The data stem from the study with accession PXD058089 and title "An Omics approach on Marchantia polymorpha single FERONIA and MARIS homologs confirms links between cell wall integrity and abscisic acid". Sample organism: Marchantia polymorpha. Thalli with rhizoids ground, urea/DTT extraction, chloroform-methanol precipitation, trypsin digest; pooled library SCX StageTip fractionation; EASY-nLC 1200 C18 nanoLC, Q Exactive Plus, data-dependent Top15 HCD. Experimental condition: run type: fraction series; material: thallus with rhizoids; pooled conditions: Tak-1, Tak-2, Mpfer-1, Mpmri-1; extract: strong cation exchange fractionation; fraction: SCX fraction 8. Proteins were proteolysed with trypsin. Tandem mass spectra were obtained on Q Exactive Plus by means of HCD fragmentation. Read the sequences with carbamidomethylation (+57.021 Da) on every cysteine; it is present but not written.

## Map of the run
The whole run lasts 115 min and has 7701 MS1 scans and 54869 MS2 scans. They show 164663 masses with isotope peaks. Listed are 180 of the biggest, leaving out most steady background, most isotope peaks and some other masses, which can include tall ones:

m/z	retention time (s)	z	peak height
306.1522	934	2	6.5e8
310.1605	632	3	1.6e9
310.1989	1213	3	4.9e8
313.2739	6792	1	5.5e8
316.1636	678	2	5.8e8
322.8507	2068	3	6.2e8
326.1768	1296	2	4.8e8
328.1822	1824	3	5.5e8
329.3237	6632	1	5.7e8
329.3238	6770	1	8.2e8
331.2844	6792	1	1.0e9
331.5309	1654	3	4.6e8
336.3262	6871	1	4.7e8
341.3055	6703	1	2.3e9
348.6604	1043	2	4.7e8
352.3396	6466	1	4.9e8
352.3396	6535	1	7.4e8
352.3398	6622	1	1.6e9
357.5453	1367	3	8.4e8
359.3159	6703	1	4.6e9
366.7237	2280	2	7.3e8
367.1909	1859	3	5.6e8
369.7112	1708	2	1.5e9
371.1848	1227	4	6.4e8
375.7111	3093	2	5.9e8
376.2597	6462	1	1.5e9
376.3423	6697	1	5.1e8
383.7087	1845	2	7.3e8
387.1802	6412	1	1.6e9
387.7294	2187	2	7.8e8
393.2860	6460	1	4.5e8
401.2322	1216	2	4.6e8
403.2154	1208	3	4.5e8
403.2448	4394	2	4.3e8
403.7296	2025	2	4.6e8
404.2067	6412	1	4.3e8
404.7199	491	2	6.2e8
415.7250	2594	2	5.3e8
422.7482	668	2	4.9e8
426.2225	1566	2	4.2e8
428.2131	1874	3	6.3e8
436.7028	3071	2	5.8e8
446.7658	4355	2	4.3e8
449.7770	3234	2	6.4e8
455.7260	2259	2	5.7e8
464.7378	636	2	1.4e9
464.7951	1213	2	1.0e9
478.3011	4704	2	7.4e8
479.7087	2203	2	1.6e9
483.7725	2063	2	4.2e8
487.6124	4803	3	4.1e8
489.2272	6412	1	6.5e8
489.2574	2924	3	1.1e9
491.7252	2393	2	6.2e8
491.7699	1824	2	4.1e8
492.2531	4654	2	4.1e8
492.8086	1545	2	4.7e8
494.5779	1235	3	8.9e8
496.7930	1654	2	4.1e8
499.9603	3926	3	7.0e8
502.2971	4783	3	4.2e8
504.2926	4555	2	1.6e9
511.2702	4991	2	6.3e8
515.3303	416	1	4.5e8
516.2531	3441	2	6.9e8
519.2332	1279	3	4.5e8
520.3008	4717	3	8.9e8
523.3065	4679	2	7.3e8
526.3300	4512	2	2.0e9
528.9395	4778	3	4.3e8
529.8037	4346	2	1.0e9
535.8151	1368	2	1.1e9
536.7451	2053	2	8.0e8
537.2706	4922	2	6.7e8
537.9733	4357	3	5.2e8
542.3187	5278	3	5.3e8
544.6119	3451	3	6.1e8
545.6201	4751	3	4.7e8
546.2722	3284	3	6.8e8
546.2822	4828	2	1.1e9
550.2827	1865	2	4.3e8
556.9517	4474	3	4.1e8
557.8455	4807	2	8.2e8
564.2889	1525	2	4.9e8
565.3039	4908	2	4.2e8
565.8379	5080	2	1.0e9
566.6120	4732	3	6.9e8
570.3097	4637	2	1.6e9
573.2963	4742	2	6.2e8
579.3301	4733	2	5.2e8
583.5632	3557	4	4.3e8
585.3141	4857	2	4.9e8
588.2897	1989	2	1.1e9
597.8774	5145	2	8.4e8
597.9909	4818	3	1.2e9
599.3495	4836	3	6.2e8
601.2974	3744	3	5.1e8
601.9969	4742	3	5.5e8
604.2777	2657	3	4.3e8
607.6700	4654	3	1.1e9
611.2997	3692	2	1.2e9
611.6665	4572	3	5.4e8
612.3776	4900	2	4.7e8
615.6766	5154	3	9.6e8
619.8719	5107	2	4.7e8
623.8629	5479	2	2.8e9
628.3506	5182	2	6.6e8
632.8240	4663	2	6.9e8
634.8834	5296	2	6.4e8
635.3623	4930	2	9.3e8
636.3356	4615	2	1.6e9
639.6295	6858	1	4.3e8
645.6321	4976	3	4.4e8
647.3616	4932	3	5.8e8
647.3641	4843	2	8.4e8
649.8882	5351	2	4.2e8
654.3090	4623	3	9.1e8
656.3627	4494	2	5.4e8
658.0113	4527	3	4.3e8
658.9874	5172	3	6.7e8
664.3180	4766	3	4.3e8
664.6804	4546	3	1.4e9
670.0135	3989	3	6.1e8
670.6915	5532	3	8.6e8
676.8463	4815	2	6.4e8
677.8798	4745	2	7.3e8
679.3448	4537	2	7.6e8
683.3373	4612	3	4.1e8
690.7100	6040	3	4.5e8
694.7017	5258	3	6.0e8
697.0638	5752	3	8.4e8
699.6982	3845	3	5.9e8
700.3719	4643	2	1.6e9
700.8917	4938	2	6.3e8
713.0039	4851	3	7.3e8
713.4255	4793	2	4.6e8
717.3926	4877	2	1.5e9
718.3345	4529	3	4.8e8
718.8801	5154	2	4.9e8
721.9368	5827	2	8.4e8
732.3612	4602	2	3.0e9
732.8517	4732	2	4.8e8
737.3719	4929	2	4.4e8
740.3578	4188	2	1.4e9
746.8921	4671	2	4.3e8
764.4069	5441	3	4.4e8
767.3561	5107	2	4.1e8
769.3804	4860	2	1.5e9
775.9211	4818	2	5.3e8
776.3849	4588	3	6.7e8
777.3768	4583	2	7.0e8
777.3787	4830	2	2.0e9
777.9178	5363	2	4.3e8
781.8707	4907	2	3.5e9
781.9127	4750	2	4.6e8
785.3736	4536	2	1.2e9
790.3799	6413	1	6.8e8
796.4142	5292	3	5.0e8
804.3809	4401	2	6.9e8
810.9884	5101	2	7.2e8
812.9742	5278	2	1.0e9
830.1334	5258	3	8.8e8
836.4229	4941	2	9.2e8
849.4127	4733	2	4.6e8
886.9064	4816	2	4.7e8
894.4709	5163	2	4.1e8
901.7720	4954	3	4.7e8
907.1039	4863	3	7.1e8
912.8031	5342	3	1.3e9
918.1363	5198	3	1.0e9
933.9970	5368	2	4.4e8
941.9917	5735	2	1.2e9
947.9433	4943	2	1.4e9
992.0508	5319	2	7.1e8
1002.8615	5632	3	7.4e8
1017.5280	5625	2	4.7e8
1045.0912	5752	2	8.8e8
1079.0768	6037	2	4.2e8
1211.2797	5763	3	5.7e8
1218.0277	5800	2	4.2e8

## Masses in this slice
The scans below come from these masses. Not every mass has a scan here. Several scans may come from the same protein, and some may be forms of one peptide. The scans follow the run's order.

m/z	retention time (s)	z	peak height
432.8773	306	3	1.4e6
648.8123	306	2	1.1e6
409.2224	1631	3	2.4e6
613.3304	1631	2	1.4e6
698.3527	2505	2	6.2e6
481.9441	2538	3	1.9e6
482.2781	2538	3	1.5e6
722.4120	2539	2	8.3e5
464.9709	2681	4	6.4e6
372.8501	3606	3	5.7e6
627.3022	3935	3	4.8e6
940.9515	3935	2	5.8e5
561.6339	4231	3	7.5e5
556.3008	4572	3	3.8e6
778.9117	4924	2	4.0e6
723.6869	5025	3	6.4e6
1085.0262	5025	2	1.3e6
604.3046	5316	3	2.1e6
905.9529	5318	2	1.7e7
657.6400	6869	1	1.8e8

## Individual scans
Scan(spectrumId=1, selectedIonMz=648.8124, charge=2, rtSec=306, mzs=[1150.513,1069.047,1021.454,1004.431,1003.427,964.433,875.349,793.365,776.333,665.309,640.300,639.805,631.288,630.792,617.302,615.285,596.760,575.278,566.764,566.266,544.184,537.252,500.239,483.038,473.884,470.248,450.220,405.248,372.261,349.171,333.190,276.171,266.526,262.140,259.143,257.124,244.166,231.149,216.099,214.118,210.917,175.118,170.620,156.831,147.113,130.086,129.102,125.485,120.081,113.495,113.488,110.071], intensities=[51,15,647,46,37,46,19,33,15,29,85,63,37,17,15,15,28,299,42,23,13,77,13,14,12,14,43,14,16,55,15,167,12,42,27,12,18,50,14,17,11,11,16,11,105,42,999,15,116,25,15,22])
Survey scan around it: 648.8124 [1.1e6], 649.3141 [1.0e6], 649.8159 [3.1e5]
Labelled peaks: {"120.081": "imm. F", "129.102": "y1-H2O", "130.086": "y1-NH3", "147.113": "y1", "216.099": "QS internal", "257.124": "QQ internal", "259.143": "b2-NH3", "262.140": "y2", "276.171": "b2", "333.190": "b3", "349.171": "y3", "450.220": "y4", "537.252": "y5", "575.278": "y11++", "615.285": "b6-NH3", "639.805": "precursor-H2O++", "640.300": "precursor-NH3++", "665.309": "y6", "793.365": "y7", "964.433": "y9", "1004.431": "y10-NH3", "1021.454": "y10", "1150.513": "b11"}
Call: FKGGNQQSTSDK
Estimated confidence: 0.99
Also possible: none close

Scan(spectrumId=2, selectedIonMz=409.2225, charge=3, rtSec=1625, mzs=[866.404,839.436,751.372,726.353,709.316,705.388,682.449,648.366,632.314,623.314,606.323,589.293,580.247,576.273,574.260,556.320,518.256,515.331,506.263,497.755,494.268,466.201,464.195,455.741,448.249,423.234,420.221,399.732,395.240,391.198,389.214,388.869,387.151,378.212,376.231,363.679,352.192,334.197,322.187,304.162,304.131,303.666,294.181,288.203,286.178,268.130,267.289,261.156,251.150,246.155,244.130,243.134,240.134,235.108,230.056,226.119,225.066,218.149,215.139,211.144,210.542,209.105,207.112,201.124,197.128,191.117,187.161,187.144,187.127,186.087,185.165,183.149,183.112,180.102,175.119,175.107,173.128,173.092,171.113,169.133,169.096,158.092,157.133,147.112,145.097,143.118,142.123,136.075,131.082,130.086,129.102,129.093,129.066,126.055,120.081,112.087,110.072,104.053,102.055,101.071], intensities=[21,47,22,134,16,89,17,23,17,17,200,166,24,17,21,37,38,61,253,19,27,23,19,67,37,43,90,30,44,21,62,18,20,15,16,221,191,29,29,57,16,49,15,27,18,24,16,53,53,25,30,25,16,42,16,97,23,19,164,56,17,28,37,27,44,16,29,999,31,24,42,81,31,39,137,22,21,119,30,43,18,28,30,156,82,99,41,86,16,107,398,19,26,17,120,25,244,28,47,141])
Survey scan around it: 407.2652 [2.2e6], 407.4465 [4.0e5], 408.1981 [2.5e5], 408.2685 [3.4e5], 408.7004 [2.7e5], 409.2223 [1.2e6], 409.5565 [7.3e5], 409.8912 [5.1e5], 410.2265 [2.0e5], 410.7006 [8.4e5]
Labelled peaks: {"101.071": "GA-CO internal", "102.055": "imm. E", "110.072": "imm. H", "129.066": "GA internal", "129.102": "y1-H2O", "130.086": "y1-NH3", "131.082": "y2++", "145.097": "TA-CO internal", "147.112": "y1", "158.092": "AN-CO internal", "173.092": "TA internal", "186.087": "AN internal", "187.144": "a2", "197.128": "b2-H2O", "209.105": "HA internal", "215.139": "b2", "244.130": "y2-NH3", "251.150": "LH internal", "261.156": "y2", "286.178": "LTA internal", "304.162": "y9+++", "322.187": "ALH internal", "363.679": "y7++", "389.214": "y4", "420.221": "y8++", "423.234": "TALH internal", "455.741": "y9++", "497.755": "y10-NH3++", "506.263": "y10++", "518.256": "y5", "589.293": "y6", "726.353": "y7", "839.436": "y8"}
Call: TLTALHAEGANK
Estimated confidence: 0.99
Also possible: none close

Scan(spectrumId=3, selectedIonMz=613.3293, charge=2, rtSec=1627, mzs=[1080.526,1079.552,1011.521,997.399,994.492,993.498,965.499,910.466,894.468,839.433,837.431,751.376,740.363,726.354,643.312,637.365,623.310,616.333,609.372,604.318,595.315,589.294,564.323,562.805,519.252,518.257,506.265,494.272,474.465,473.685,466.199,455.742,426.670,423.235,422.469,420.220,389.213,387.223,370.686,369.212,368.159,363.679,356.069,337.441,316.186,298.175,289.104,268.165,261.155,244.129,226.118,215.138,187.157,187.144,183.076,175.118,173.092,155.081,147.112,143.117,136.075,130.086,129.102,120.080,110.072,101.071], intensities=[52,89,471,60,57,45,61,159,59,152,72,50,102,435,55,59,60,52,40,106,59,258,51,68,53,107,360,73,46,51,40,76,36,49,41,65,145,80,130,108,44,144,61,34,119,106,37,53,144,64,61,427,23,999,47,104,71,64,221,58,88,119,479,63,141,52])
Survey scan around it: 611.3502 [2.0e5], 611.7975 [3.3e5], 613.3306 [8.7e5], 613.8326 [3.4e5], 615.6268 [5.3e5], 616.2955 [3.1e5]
Same neutral mass as scan 2, in a different charge state and at about the same time. Shared peaks include that scan's y5, y6, y7, y7++, y8, y8++, y9++ and y10++.
Labelled peaks: {"110.072": "imm. H", "129.102": "y1-H2O", "130.086": "y1-NH3", "147.112": "y1", "155.081": "TA-H2O internal", "173.092": "TA internal", "187.144": "a2", "215.138": "b2", "244.129": "y2-NH3", "261.155": "y2", "298.175": "b3-H2O", "316.186": "b3", "363.679": "y7++", "369.212": "b4-H2O", "387.223": "b4", "389.213": "y4", "420.220": "y8++", "423.235": "TALH internal", "455.742": "y9++", "506.265": "y10++", "518.257": "y5", "562.805": "y11++", "589.294": "y6", "604.318": "precursor-H2O++", "609.372": "a6", "637.365": "b6", "726.354": "y7", "839.433": "y8", "894.468": "b9", "910.466": "y9", "965.499": "b10", "993.498": "y10-H2O", "994.492": "y10-NH3", "1011.521": "y10", "1079.552": "b11"}
Call: TLTALHAEGANK
Estimated confidence: 0.99
Also possible: none close

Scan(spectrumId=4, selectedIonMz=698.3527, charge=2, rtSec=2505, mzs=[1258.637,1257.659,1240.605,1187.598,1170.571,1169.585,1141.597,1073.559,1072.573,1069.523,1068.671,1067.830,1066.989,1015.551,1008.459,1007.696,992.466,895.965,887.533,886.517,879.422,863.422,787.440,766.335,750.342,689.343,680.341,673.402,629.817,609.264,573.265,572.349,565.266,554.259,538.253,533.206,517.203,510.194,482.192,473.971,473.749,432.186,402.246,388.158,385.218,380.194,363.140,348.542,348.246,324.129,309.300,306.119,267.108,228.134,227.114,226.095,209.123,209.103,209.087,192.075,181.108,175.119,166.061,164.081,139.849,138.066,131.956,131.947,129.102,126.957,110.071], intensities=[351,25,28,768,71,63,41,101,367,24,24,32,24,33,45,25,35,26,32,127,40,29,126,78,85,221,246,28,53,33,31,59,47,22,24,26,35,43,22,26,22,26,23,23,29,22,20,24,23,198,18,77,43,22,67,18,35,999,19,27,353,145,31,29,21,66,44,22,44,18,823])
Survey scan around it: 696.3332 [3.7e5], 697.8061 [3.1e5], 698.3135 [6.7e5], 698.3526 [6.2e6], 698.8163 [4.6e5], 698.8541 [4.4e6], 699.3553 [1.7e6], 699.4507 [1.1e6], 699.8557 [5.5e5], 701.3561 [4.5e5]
Labelled peaks: none
Call: no reliable match

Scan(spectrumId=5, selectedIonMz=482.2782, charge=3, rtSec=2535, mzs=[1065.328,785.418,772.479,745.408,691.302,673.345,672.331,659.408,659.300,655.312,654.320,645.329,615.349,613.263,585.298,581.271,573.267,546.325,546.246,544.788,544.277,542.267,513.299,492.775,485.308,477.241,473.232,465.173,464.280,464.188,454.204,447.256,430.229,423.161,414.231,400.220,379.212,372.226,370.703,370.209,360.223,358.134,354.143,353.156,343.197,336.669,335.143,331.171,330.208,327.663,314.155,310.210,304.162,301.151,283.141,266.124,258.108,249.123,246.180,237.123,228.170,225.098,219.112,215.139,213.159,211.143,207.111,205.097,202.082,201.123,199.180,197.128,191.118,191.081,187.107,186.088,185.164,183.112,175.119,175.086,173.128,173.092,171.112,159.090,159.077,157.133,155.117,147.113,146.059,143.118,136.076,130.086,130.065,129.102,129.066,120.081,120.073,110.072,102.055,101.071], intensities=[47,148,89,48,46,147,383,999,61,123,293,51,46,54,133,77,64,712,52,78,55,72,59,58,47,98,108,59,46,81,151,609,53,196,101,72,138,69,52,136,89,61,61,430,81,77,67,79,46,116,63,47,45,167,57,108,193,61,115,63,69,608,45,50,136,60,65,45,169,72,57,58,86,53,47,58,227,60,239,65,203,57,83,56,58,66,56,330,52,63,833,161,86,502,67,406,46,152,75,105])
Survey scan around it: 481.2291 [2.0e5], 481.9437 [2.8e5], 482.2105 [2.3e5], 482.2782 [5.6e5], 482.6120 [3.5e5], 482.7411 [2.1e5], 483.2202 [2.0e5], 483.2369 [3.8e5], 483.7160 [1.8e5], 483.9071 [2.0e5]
Labelled peaks: {"101.071": "imm. Q", "129.102": "y1-H2O", "130.086": "y1-NH3", "147.113": "y1", "211.143": "b2-NH3", "228.170": "b2", "246.180": "y2", "301.151": "KDG internal", "327.663": "b7-H2O++", "330.208": "y6++", "336.669": "b7++", "343.197": "b3", "358.134": "DGGQ internal", "360.223": "y3", "372.226": "a4", "400.220": "b4", "414.231": "LVSN internal", "430.229": "y4-NH3", "447.256": "y4", "546.325": "y5", "585.298": "b6", "654.320": "b7-H2O", "659.408": "y6", "672.331": "b7", "785.418": "b8"}
Call: VKDGGQSILVSNVK isolated at M+1
Estimated confidence: 0.99
Also possible: none close

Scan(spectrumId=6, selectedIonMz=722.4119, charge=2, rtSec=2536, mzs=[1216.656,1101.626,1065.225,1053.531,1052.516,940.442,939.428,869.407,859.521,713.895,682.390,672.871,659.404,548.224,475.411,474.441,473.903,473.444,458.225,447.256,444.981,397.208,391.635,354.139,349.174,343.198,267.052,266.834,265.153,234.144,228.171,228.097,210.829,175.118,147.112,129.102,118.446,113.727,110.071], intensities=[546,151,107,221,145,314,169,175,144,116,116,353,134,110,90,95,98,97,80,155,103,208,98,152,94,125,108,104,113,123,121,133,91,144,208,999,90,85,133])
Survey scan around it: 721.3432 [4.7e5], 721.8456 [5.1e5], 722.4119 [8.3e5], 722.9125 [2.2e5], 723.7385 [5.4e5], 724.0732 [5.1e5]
Labelled peaks: {"129.102": "y1-H2O", "147.112": "y1", "228.171": "b2", "343.198": "b3", "447.256": "y4", "659.404": "y6", "672.871": "y13++", "713.895": "precursor-NH3++", "859.521": "y8", "1101.626": "y11", "1216.656": "y12"}
Call: VKDGGQSILVSNVK
Estimated confidence: 0.99
Also possible: none close

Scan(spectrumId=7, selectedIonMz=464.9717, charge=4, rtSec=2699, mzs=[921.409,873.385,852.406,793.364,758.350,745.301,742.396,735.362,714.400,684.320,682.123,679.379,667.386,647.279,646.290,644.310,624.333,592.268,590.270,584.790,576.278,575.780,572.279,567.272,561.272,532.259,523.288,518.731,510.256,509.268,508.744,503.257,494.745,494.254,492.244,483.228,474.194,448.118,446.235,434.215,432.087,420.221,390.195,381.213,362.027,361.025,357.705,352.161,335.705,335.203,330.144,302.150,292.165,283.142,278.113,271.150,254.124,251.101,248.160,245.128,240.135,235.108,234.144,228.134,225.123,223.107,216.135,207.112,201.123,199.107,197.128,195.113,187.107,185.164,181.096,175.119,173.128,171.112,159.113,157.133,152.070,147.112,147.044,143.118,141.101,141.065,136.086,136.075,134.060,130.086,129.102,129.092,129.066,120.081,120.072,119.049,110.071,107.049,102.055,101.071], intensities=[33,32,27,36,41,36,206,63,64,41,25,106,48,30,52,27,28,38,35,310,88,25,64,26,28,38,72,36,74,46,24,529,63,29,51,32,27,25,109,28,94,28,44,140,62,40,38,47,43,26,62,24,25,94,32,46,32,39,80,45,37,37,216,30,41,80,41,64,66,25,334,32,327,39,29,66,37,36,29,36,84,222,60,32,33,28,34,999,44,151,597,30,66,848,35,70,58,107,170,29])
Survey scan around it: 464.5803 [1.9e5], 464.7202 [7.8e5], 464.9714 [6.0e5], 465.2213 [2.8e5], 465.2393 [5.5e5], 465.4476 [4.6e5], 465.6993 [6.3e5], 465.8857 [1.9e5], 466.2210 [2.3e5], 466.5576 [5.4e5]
Labelled peaks: none
Call: unassigned

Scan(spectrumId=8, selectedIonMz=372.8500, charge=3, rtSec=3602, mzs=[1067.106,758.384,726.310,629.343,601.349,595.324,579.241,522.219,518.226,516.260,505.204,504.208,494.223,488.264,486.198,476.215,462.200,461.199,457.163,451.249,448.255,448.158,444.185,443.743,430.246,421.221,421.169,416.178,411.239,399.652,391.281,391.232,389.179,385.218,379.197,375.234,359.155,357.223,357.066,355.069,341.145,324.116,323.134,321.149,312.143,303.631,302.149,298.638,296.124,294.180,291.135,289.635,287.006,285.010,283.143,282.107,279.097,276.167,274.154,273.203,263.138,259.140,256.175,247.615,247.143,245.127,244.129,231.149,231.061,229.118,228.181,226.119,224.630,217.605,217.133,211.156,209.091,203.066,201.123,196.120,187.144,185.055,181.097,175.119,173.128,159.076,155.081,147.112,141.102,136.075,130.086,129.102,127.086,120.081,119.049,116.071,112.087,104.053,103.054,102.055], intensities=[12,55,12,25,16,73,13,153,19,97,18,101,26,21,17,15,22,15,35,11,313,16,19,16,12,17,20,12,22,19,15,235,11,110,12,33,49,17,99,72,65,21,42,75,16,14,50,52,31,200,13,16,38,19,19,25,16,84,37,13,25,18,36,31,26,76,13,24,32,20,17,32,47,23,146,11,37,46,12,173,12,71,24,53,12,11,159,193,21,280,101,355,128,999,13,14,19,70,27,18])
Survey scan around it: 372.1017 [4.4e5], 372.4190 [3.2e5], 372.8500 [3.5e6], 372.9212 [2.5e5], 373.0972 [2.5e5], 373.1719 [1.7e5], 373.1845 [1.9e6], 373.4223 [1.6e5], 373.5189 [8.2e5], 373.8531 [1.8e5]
Labelled peaks: {"120.081": "imm. F", "127.086": "GP-CO internal", "129.102": "y1-H2O", "130.086": "y1-NH3", "136.075": "imm. Y", "147.112": "y1", "155.081": "GP internal", "196.120": "y3++", "203.066": "a2", "217.133": "PF-CO internal", "224.630": "y4++", "231.061": "b2", "244.129": "DK internal", "245.127": "PF internal", "294.180": "y2", "302.149": "FGP internal", "341.145": "b3-H2O", "359.155": "b3", "391.232": "y3", "430.246": "y4-H2O", "443.743": "y7++", "448.255": "y4", "494.223": "a4", "504.208": "b4-H2O", "522.219": "b4", "595.324": "y5", "726.310": "b6", "758.384": "y6"}
Call: DDKYFGPFK
Estimated confidence: 0.99
Also possible: none close

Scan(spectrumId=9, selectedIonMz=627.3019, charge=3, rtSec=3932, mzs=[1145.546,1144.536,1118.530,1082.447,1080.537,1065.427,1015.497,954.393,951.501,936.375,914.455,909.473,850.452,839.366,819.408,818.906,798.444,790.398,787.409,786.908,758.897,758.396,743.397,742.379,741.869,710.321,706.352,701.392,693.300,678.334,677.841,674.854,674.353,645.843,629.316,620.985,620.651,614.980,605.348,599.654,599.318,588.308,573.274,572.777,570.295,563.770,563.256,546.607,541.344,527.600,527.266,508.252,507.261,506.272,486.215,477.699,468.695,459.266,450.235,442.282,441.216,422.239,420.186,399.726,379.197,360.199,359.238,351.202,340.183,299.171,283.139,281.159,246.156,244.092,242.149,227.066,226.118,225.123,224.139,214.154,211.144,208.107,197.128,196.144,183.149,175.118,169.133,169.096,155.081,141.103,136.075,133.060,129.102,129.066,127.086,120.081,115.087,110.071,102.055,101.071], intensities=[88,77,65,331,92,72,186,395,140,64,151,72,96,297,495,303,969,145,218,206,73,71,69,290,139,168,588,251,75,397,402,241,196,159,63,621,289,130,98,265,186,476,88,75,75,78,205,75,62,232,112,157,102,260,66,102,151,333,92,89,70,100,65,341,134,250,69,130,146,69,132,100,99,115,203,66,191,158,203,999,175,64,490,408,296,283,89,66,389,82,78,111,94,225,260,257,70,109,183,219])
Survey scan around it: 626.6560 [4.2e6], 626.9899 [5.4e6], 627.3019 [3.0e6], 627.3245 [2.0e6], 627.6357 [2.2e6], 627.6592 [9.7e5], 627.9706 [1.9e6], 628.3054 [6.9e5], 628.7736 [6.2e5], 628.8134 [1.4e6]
Labelled peaks: {"101.071": "a1", "102.055": "imm. E", "120.081": "imm. F", "136.075": "imm. Y", "175.118": "y1", "340.183": "PLE internal", "351.202": "y6++", "360.199": "y3", "399.726": "y7++", "420.186": "b6++", "459.266": "y4", "468.695": "b7-H2O++", "477.699": "b7++", "563.256": "b4", "570.295": "y5-H2O", "588.308": "y5", "693.300": "b5-NH3", "701.392": "y6", "710.321": "b5", "798.444": "y7", "839.366": "b6", "909.473": "y8-NH3", "936.375": "b7-H2O", "954.393": "b7", "1065.427": "b8-NH3", "1082.447": "b8"}
Call: QRYDFEDQPLEVGQR
Estimated confidence: 0.99
Also possible: none close

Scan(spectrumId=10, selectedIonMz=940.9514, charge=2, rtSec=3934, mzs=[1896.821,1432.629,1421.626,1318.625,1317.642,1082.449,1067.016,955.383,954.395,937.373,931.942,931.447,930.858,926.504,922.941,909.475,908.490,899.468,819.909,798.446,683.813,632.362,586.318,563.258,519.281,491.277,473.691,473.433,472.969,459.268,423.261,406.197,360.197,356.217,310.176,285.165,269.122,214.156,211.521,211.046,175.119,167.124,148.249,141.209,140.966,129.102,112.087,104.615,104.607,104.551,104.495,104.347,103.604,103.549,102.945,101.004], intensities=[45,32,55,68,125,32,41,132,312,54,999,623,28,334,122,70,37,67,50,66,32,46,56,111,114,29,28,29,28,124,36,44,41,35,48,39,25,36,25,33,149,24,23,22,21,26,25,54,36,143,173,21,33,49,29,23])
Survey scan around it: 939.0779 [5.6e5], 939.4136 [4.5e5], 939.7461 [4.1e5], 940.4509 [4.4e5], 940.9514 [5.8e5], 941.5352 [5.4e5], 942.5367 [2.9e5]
Labelled peaks: {"112.087": "imm. R-NH3", "175.119": "y1", "285.165": "b2", "360.197": "y3", "459.268": "y4", "563.258": "b4", "798.446": "y7", "908.490": "y8-H2O", "909.475": "y8-NH3", "926.504": "y8", "931.447": "precursor-H2O++", "931.942": "precursor-NH3++", "937.373": "b7-NH3", "954.395": "b7", "1082.449": "b8", "1317.642": "y11", "1421.626": "b11"}
Call: QRYDFEDQPLEVGQR isolated at M+1
Estimated confidence: 0.99
Also possible: none close

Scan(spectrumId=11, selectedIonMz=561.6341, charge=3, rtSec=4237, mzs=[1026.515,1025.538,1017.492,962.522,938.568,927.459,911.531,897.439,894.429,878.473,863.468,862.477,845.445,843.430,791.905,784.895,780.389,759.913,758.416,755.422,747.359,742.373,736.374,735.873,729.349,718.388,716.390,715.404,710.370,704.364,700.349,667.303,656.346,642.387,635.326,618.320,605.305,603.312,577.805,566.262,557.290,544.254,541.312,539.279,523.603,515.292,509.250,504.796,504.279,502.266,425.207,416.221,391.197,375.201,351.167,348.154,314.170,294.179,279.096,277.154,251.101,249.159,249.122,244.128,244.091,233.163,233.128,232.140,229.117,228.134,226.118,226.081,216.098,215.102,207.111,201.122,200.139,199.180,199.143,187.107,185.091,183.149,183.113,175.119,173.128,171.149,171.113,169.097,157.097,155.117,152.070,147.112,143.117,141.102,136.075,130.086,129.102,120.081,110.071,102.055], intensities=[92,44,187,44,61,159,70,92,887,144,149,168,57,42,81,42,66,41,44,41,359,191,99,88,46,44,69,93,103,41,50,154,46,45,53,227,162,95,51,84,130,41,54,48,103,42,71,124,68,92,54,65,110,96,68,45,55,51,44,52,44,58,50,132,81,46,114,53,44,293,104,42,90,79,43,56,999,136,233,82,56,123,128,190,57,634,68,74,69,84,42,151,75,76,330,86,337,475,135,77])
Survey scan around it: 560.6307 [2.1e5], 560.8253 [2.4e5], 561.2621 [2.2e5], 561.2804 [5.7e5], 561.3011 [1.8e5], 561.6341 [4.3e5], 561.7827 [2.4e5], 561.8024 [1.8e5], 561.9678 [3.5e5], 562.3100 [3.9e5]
Labelled peaks: {"120.081": "imm. F", "129.102": "y1-H2O", "130.086": "y1-NH3", "147.112": "y1", "171.149": "a2", "199.143": "b2", "314.170": "b3", "351.167": "y3", "566.262": "y5", "577.805": "y10++", "635.326": "y11++", "667.303": "y6", "710.370": "y13-CH4SO++", "716.390": "y7-CH4SO", "742.373": "y13++", "755.422": "b7", "759.913": "y14-CH4SO++", "780.389": "y7", "791.905": "y14++", "927.459": "y8", "962.522": "y9-CH4SO", "1026.515": "y9"}
Call: VVDVDKVFLTSQGM[Oxidation]K isolated at M+1
Estimated confidence: 0.99
Also possible: none close

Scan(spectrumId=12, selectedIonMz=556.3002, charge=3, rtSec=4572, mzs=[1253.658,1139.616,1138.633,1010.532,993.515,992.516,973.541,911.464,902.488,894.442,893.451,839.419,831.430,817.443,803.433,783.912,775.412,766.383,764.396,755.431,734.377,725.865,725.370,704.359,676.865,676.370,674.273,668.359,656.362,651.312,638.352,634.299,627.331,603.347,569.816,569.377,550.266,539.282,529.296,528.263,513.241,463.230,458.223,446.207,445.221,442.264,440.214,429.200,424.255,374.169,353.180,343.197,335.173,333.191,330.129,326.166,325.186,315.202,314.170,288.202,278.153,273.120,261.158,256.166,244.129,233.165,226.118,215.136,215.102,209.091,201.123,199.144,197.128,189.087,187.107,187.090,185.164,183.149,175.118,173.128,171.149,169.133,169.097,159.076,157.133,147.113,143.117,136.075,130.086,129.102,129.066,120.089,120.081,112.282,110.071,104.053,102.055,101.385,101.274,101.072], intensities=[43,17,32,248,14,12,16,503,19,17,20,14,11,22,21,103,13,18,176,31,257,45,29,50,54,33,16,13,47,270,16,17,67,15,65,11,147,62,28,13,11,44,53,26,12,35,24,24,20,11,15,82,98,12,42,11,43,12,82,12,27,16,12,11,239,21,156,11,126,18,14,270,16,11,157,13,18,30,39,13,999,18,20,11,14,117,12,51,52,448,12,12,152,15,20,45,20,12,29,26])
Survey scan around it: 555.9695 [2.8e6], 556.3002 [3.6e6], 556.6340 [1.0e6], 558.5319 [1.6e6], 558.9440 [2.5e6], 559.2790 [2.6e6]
Labelled peaks: {"101.072": "imm. Q", "104.053": "imm. M", "120.081": "imm. F", "129.102": "y1-H2O", "130.086": "y1-NH3", "147.113": "y1", "171.149": "a2", "187.107": "VD-CO internal", "189.087": "TS internal", "199.144": "b2", "215.102": "VD internal", "233.165": "FL-CO internal", "244.129": "DK internal", "261.158": "FL internal", "273.120": "SQG internal", "278.153": "y2", "314.170": "b3", "330.129": "DVD internal", "335.173": "y3", "343.197": "VDK internal", "374.169": "TSQG internal", "429.200": "VDVD internal", "442.264": "VDKV internal", "445.221": "y4-H2O", "446.207": "y4-NH3", "458.223": "DVDK internal", "463.230": "y4", "528.263": "b5", "550.266": "y5", "569.816": "y10++", "627.331": "y11++", "638.352": "b6-H2O", "651.312": "y6", "656.362": "b6", "668.359": "y12-NH3++", "676.865": "y12++", "725.370": "y13-H2O++", "725.865": "y13-NH3++", "734.377": "y13++", "755.431": "b7", "764.396": "y7", "783.912": "y14++", "893.451": "y8-H2O", "894.442": "y8-NH3", "902.488": "b8", "911.464": "y8", "992.516": "y9-H2O", "993.515": "y9-NH3", "1010.532": "y9", "1138.633": "y10", "1253.658": "y11"}
Call: VVDVDKVFLTSQGMK isolated at M+1
Estimated confidence: 0.99
Also possible: none close

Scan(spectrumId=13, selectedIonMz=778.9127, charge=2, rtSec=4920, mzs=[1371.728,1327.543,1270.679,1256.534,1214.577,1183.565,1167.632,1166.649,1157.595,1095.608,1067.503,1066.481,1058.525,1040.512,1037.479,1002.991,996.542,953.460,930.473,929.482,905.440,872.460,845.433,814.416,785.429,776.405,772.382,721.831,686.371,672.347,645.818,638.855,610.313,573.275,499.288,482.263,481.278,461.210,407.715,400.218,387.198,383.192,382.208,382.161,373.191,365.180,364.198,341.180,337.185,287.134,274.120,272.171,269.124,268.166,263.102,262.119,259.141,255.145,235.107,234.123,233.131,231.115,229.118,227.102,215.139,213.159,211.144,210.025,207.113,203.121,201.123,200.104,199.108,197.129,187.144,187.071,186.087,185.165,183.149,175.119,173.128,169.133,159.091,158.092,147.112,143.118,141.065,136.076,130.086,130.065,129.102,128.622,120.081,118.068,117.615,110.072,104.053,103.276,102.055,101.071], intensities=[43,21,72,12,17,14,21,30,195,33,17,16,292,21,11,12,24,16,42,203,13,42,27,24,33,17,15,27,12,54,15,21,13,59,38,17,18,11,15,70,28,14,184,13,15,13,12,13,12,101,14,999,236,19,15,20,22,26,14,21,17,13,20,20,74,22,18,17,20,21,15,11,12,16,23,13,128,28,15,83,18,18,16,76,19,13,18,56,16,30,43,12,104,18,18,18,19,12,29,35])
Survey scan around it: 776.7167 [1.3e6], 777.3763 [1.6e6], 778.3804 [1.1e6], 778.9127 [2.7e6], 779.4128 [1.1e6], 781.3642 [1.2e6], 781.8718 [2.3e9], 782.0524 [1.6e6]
Labelled peaks: {"102.055": "imm. E", "158.092": "a2", "159.091": "imm. W", "173.128": "SL-CO internal", "175.119": "y1", "185.165": "LV-CO internal", "186.087": "b2", "187.071": "EG internal", "187.144": "TL-CO internal", "197.129": "TL-H2O internal", "201.123": "SL internal", "213.159": "LV internal", "215.139": "TL internal", "229.118": "VE internal", "255.145": "y2-NH3", "259.141": "a3", "269.124": "b3-H2O", "272.171": "y2", "287.134": "b3", "382.208": "b4-H2O", "383.192": "b4-NH3", "387.198": "y3", "400.218": "b4", "481.278": "b5-H2O", "482.263": "b5-NH3", "499.288": "b5", "573.275": "y4", "610.313": "b6-H2O", "672.347": "y5", "686.371": "y12++", "772.382": "b8", "785.429": "y6", "872.460": "y7", "929.482": "y8", "1040.512": "y9-H2O", "1058.525": "y9", "1157.595": "y10", "1270.679": "y11", "1371.728": "y12"}
Call: NATLVEGSLVWDPR
Estimated confidence: 0.90
Also possible: none close

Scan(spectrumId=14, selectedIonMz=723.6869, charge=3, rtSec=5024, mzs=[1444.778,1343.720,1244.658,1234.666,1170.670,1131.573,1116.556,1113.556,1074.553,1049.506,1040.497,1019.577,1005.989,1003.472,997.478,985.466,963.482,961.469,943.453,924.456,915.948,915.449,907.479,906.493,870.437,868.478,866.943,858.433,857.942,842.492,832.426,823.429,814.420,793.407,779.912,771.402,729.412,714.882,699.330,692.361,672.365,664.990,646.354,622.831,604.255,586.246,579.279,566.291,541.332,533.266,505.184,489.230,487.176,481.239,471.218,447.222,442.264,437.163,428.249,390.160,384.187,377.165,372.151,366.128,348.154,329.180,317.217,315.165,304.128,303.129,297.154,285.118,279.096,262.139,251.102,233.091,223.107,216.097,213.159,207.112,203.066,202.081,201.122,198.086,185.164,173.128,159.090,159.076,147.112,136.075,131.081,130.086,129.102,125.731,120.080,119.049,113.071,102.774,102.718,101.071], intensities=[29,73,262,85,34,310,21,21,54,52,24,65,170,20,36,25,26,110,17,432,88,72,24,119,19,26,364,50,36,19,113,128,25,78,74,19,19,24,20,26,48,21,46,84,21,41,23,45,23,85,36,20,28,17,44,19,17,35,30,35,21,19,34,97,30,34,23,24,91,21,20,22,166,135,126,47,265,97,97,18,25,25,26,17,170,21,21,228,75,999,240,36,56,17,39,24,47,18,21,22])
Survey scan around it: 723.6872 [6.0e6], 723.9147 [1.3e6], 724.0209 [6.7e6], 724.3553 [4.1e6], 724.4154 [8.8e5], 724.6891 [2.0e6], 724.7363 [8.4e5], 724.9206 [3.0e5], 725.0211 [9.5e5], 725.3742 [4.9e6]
Labelled peaks: {"129.102": "y1-H2O", "130.086": "y1-NH3", "131.081": "a2", "136.075": "imm. Y", "147.112": "y1", "159.076": "b2", "159.090": "imm. W", "173.128": "TV-CO internal", "185.164": "VL-CO internal", "198.086": "NT-H2O internal", "201.122": "TV internal", "202.081": "SN internal", "203.066": "DS internal", "213.159": "VL internal", "216.097": "NT internal", "223.107": "SY-CO internal", "233.091": "SY-H2O internal", "251.102": "SY internal", "262.139": "y2", "279.096": "YD internal", "285.118": "SNT-H2O internal", "303.129": "SNT internal", "304.128": "b3-H2O", "315.165": "y5-NH3++", "366.128": "SYD internal", "377.165": "y3", "390.160": "SSNT internal", "428.249": "NTVL internal", "437.163": "b4", "481.239": "y7++", "533.266": "y4", "566.291": "y9++", "622.831": "y10++", "646.354": "y5", "672.365": "y11++", "771.402": "y13-NH3++", "779.912": "y13++", "814.420": "y6-H2O", "823.429": "y14++", "832.426": "y6", "857.942": "y15-H2O++", "858.433": "y15-NH3++", "866.943": "y15++", "915.449": "y16-H2O++", "915.948": "y16-NH3++", "924.456": "y16++", "943.453": "y7-H2O", "961.469": "y7", "997.478": "y17-NH3++", "1005.989": "y17++", "1040.497": "y18-H2O++", "1049.506": "y18++", "1074.553": "y8", "1113.556": "y9-H2O", "1131.573": "y9", "1244.658": "y10", "1343.720": "y11", "1444.778": "y12"}
Call: ASYDSSNTVLGLEWIRDDK
Estimated confidence: 0.99
Also possible: none close

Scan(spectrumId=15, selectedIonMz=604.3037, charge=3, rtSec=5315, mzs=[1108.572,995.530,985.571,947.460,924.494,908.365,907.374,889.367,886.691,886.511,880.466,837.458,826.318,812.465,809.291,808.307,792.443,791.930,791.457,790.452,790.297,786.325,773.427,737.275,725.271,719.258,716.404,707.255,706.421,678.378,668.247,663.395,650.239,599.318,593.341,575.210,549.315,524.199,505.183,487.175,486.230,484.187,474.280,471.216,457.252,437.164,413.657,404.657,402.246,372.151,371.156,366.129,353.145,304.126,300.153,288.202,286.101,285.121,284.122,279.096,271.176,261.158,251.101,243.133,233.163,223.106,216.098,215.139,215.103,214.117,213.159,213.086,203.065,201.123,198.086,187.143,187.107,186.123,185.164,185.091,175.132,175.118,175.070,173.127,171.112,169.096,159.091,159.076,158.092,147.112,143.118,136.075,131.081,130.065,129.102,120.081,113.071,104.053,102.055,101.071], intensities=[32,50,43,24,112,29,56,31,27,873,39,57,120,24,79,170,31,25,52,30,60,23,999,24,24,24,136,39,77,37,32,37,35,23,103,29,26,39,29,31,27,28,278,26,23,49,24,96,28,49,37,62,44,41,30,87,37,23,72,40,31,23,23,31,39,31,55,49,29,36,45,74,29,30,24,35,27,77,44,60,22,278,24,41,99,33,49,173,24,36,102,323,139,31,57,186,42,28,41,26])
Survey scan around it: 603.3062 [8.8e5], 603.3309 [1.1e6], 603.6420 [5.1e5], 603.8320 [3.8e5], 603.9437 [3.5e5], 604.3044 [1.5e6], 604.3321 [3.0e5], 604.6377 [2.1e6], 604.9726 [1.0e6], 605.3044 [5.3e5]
Compared with scan 14, the neutral mass is about 358.15 Da lighter. The peaks in common include that scan's b2 and b4. Shifted by that mass: scan 14's y4 to 175.118 (y1 here), y5 to 288.202 (y2 here), y6 to 474.280 (y3 here), y8 to 716.404 (y5 here), y9 to 773.427 (y6 here).
Labelled peaks: {"102.055": "imm. E", "131.081": "a2", "136.075": "imm. Y", "143.118": "LG-CO internal", "158.092": "y1-NH3", "159.076": "b2", "159.091": "imm. W", "171.112": "LG internal", "173.127": "TV-CO internal", "175.070": "SS internal", "175.118": "y1", "185.164": "VL-CO internal", "198.086": "NT-H2O internal", "201.123": "TV internal", "203.065": "DS internal", "213.159": "VL internal", "215.139": "LE-CO internal", "216.098": "NT internal", "223.106": "SY-CO internal", "243.133": "LE internal", "251.101": "SY internal", "271.176": "y2-NH3", "279.096": "YD internal", "288.202": "y2", "300.153": "GLE internal", "304.126": "b3-H2O", "366.129": "SYD internal", "437.164": "b4", "457.252": "y3-NH3", "474.280": "y3", "486.230": "GLEW internal", "524.199": "b5", "707.255": "b7-H2O", "716.404": "y5", "725.271": "b7", "773.427": "y6", "808.307": "b8-H2O", "809.291": "b8-NH3", "826.318": "b8", "886.511": "y7", "907.374": "b9-H2O", "908.365": "b9-NH3", "985.571": "y8"}
Call: ASYDSSNTVLGLEWIR
Estimated confidence: 0.99
Also possible: none close

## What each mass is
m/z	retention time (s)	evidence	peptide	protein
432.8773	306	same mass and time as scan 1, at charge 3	FKGGNQQSTSDK	ABC transporter domain-containing protein (A0AAF6BU34)
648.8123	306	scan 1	FKGGNQQSTSDK	ABC transporter domain-containing protein (A0AAF6BU34)
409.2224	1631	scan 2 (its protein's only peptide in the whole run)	TLTALHAEGANK	Uncharacterized protein (A0AAF6B2V1) (rests on one peptide)
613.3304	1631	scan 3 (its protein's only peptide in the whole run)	TLTALHAEGANK	Uncharacterized protein (A0AAF6B2V1) (rests on one peptide)
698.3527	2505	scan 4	unknown	-
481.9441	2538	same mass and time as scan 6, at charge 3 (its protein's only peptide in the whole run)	VKDGGQSILVSNVK	Uncharacterized protein (A0A176WQI1) (rests on one peptide)
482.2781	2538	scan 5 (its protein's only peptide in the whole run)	VKDGGQSILVSNVK isolated at M+1	Uncharacterized protein (A0A176WQI1) (rests on one peptide)
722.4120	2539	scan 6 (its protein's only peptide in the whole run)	VKDGGQSILVSNVK	Uncharacterized protein (A0A176WQI1) (rests on one peptide)
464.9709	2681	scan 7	unknown	-
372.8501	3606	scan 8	DDKYFGPFK	Uncharacterized protein (A0A176VTT0)
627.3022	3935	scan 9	QRYDFEDQPLEVGQR	ABC transporter domain-containing protein (A0AAF6BU34)
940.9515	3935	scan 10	QRYDFEDQPLEVGQR isolated at M+1	ABC transporter domain-containing protein (A0AAF6BU34)
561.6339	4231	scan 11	VVDVDKVFLTSQGM[Oxidation]K isolated at M+1	ABC transporter domain-containing protein (A0AAF6BU34)
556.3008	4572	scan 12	VVDVDKVFLTSQGMK isolated at M+1	ABC transporter domain-containing protein (A0AAF6BU34)
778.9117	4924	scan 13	NATLVEGSLVWDPR	Uncharacterized protein (A0A176VTT0)
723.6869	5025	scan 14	ASYDSSNTVLGLEWIRDDK	Uncharacterized protein (A0A176VTT0)
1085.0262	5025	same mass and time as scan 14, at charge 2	ASYDSSNTVLGLEWIRDDK	Uncharacterized protein (A0A176VTT0)
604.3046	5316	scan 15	ASYDSSNTVLGLEWIR	Uncharacterized protein (A0A176VTT0)
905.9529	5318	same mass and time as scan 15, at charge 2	ASYDSSNTVLGLEWIR	Uncharacterized protein (A0A176VTT0)
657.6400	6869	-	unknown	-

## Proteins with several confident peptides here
- Scans 1, 9, 10, 11 and 12: 3 peptides of ABC transporter domain-containing protein (Mp_6g20200, A0AAF6BU34). These scans cover residues 77-88, 142-156 and 454-468 of its 488 residues.
- Scans 8, 13, 14 and 15: 4 peptides of Uncharacterized protein (AXG93_3340s1180, A0A176VTT0). These scans cover residues 228-241 and 297-321 of its 346 residues.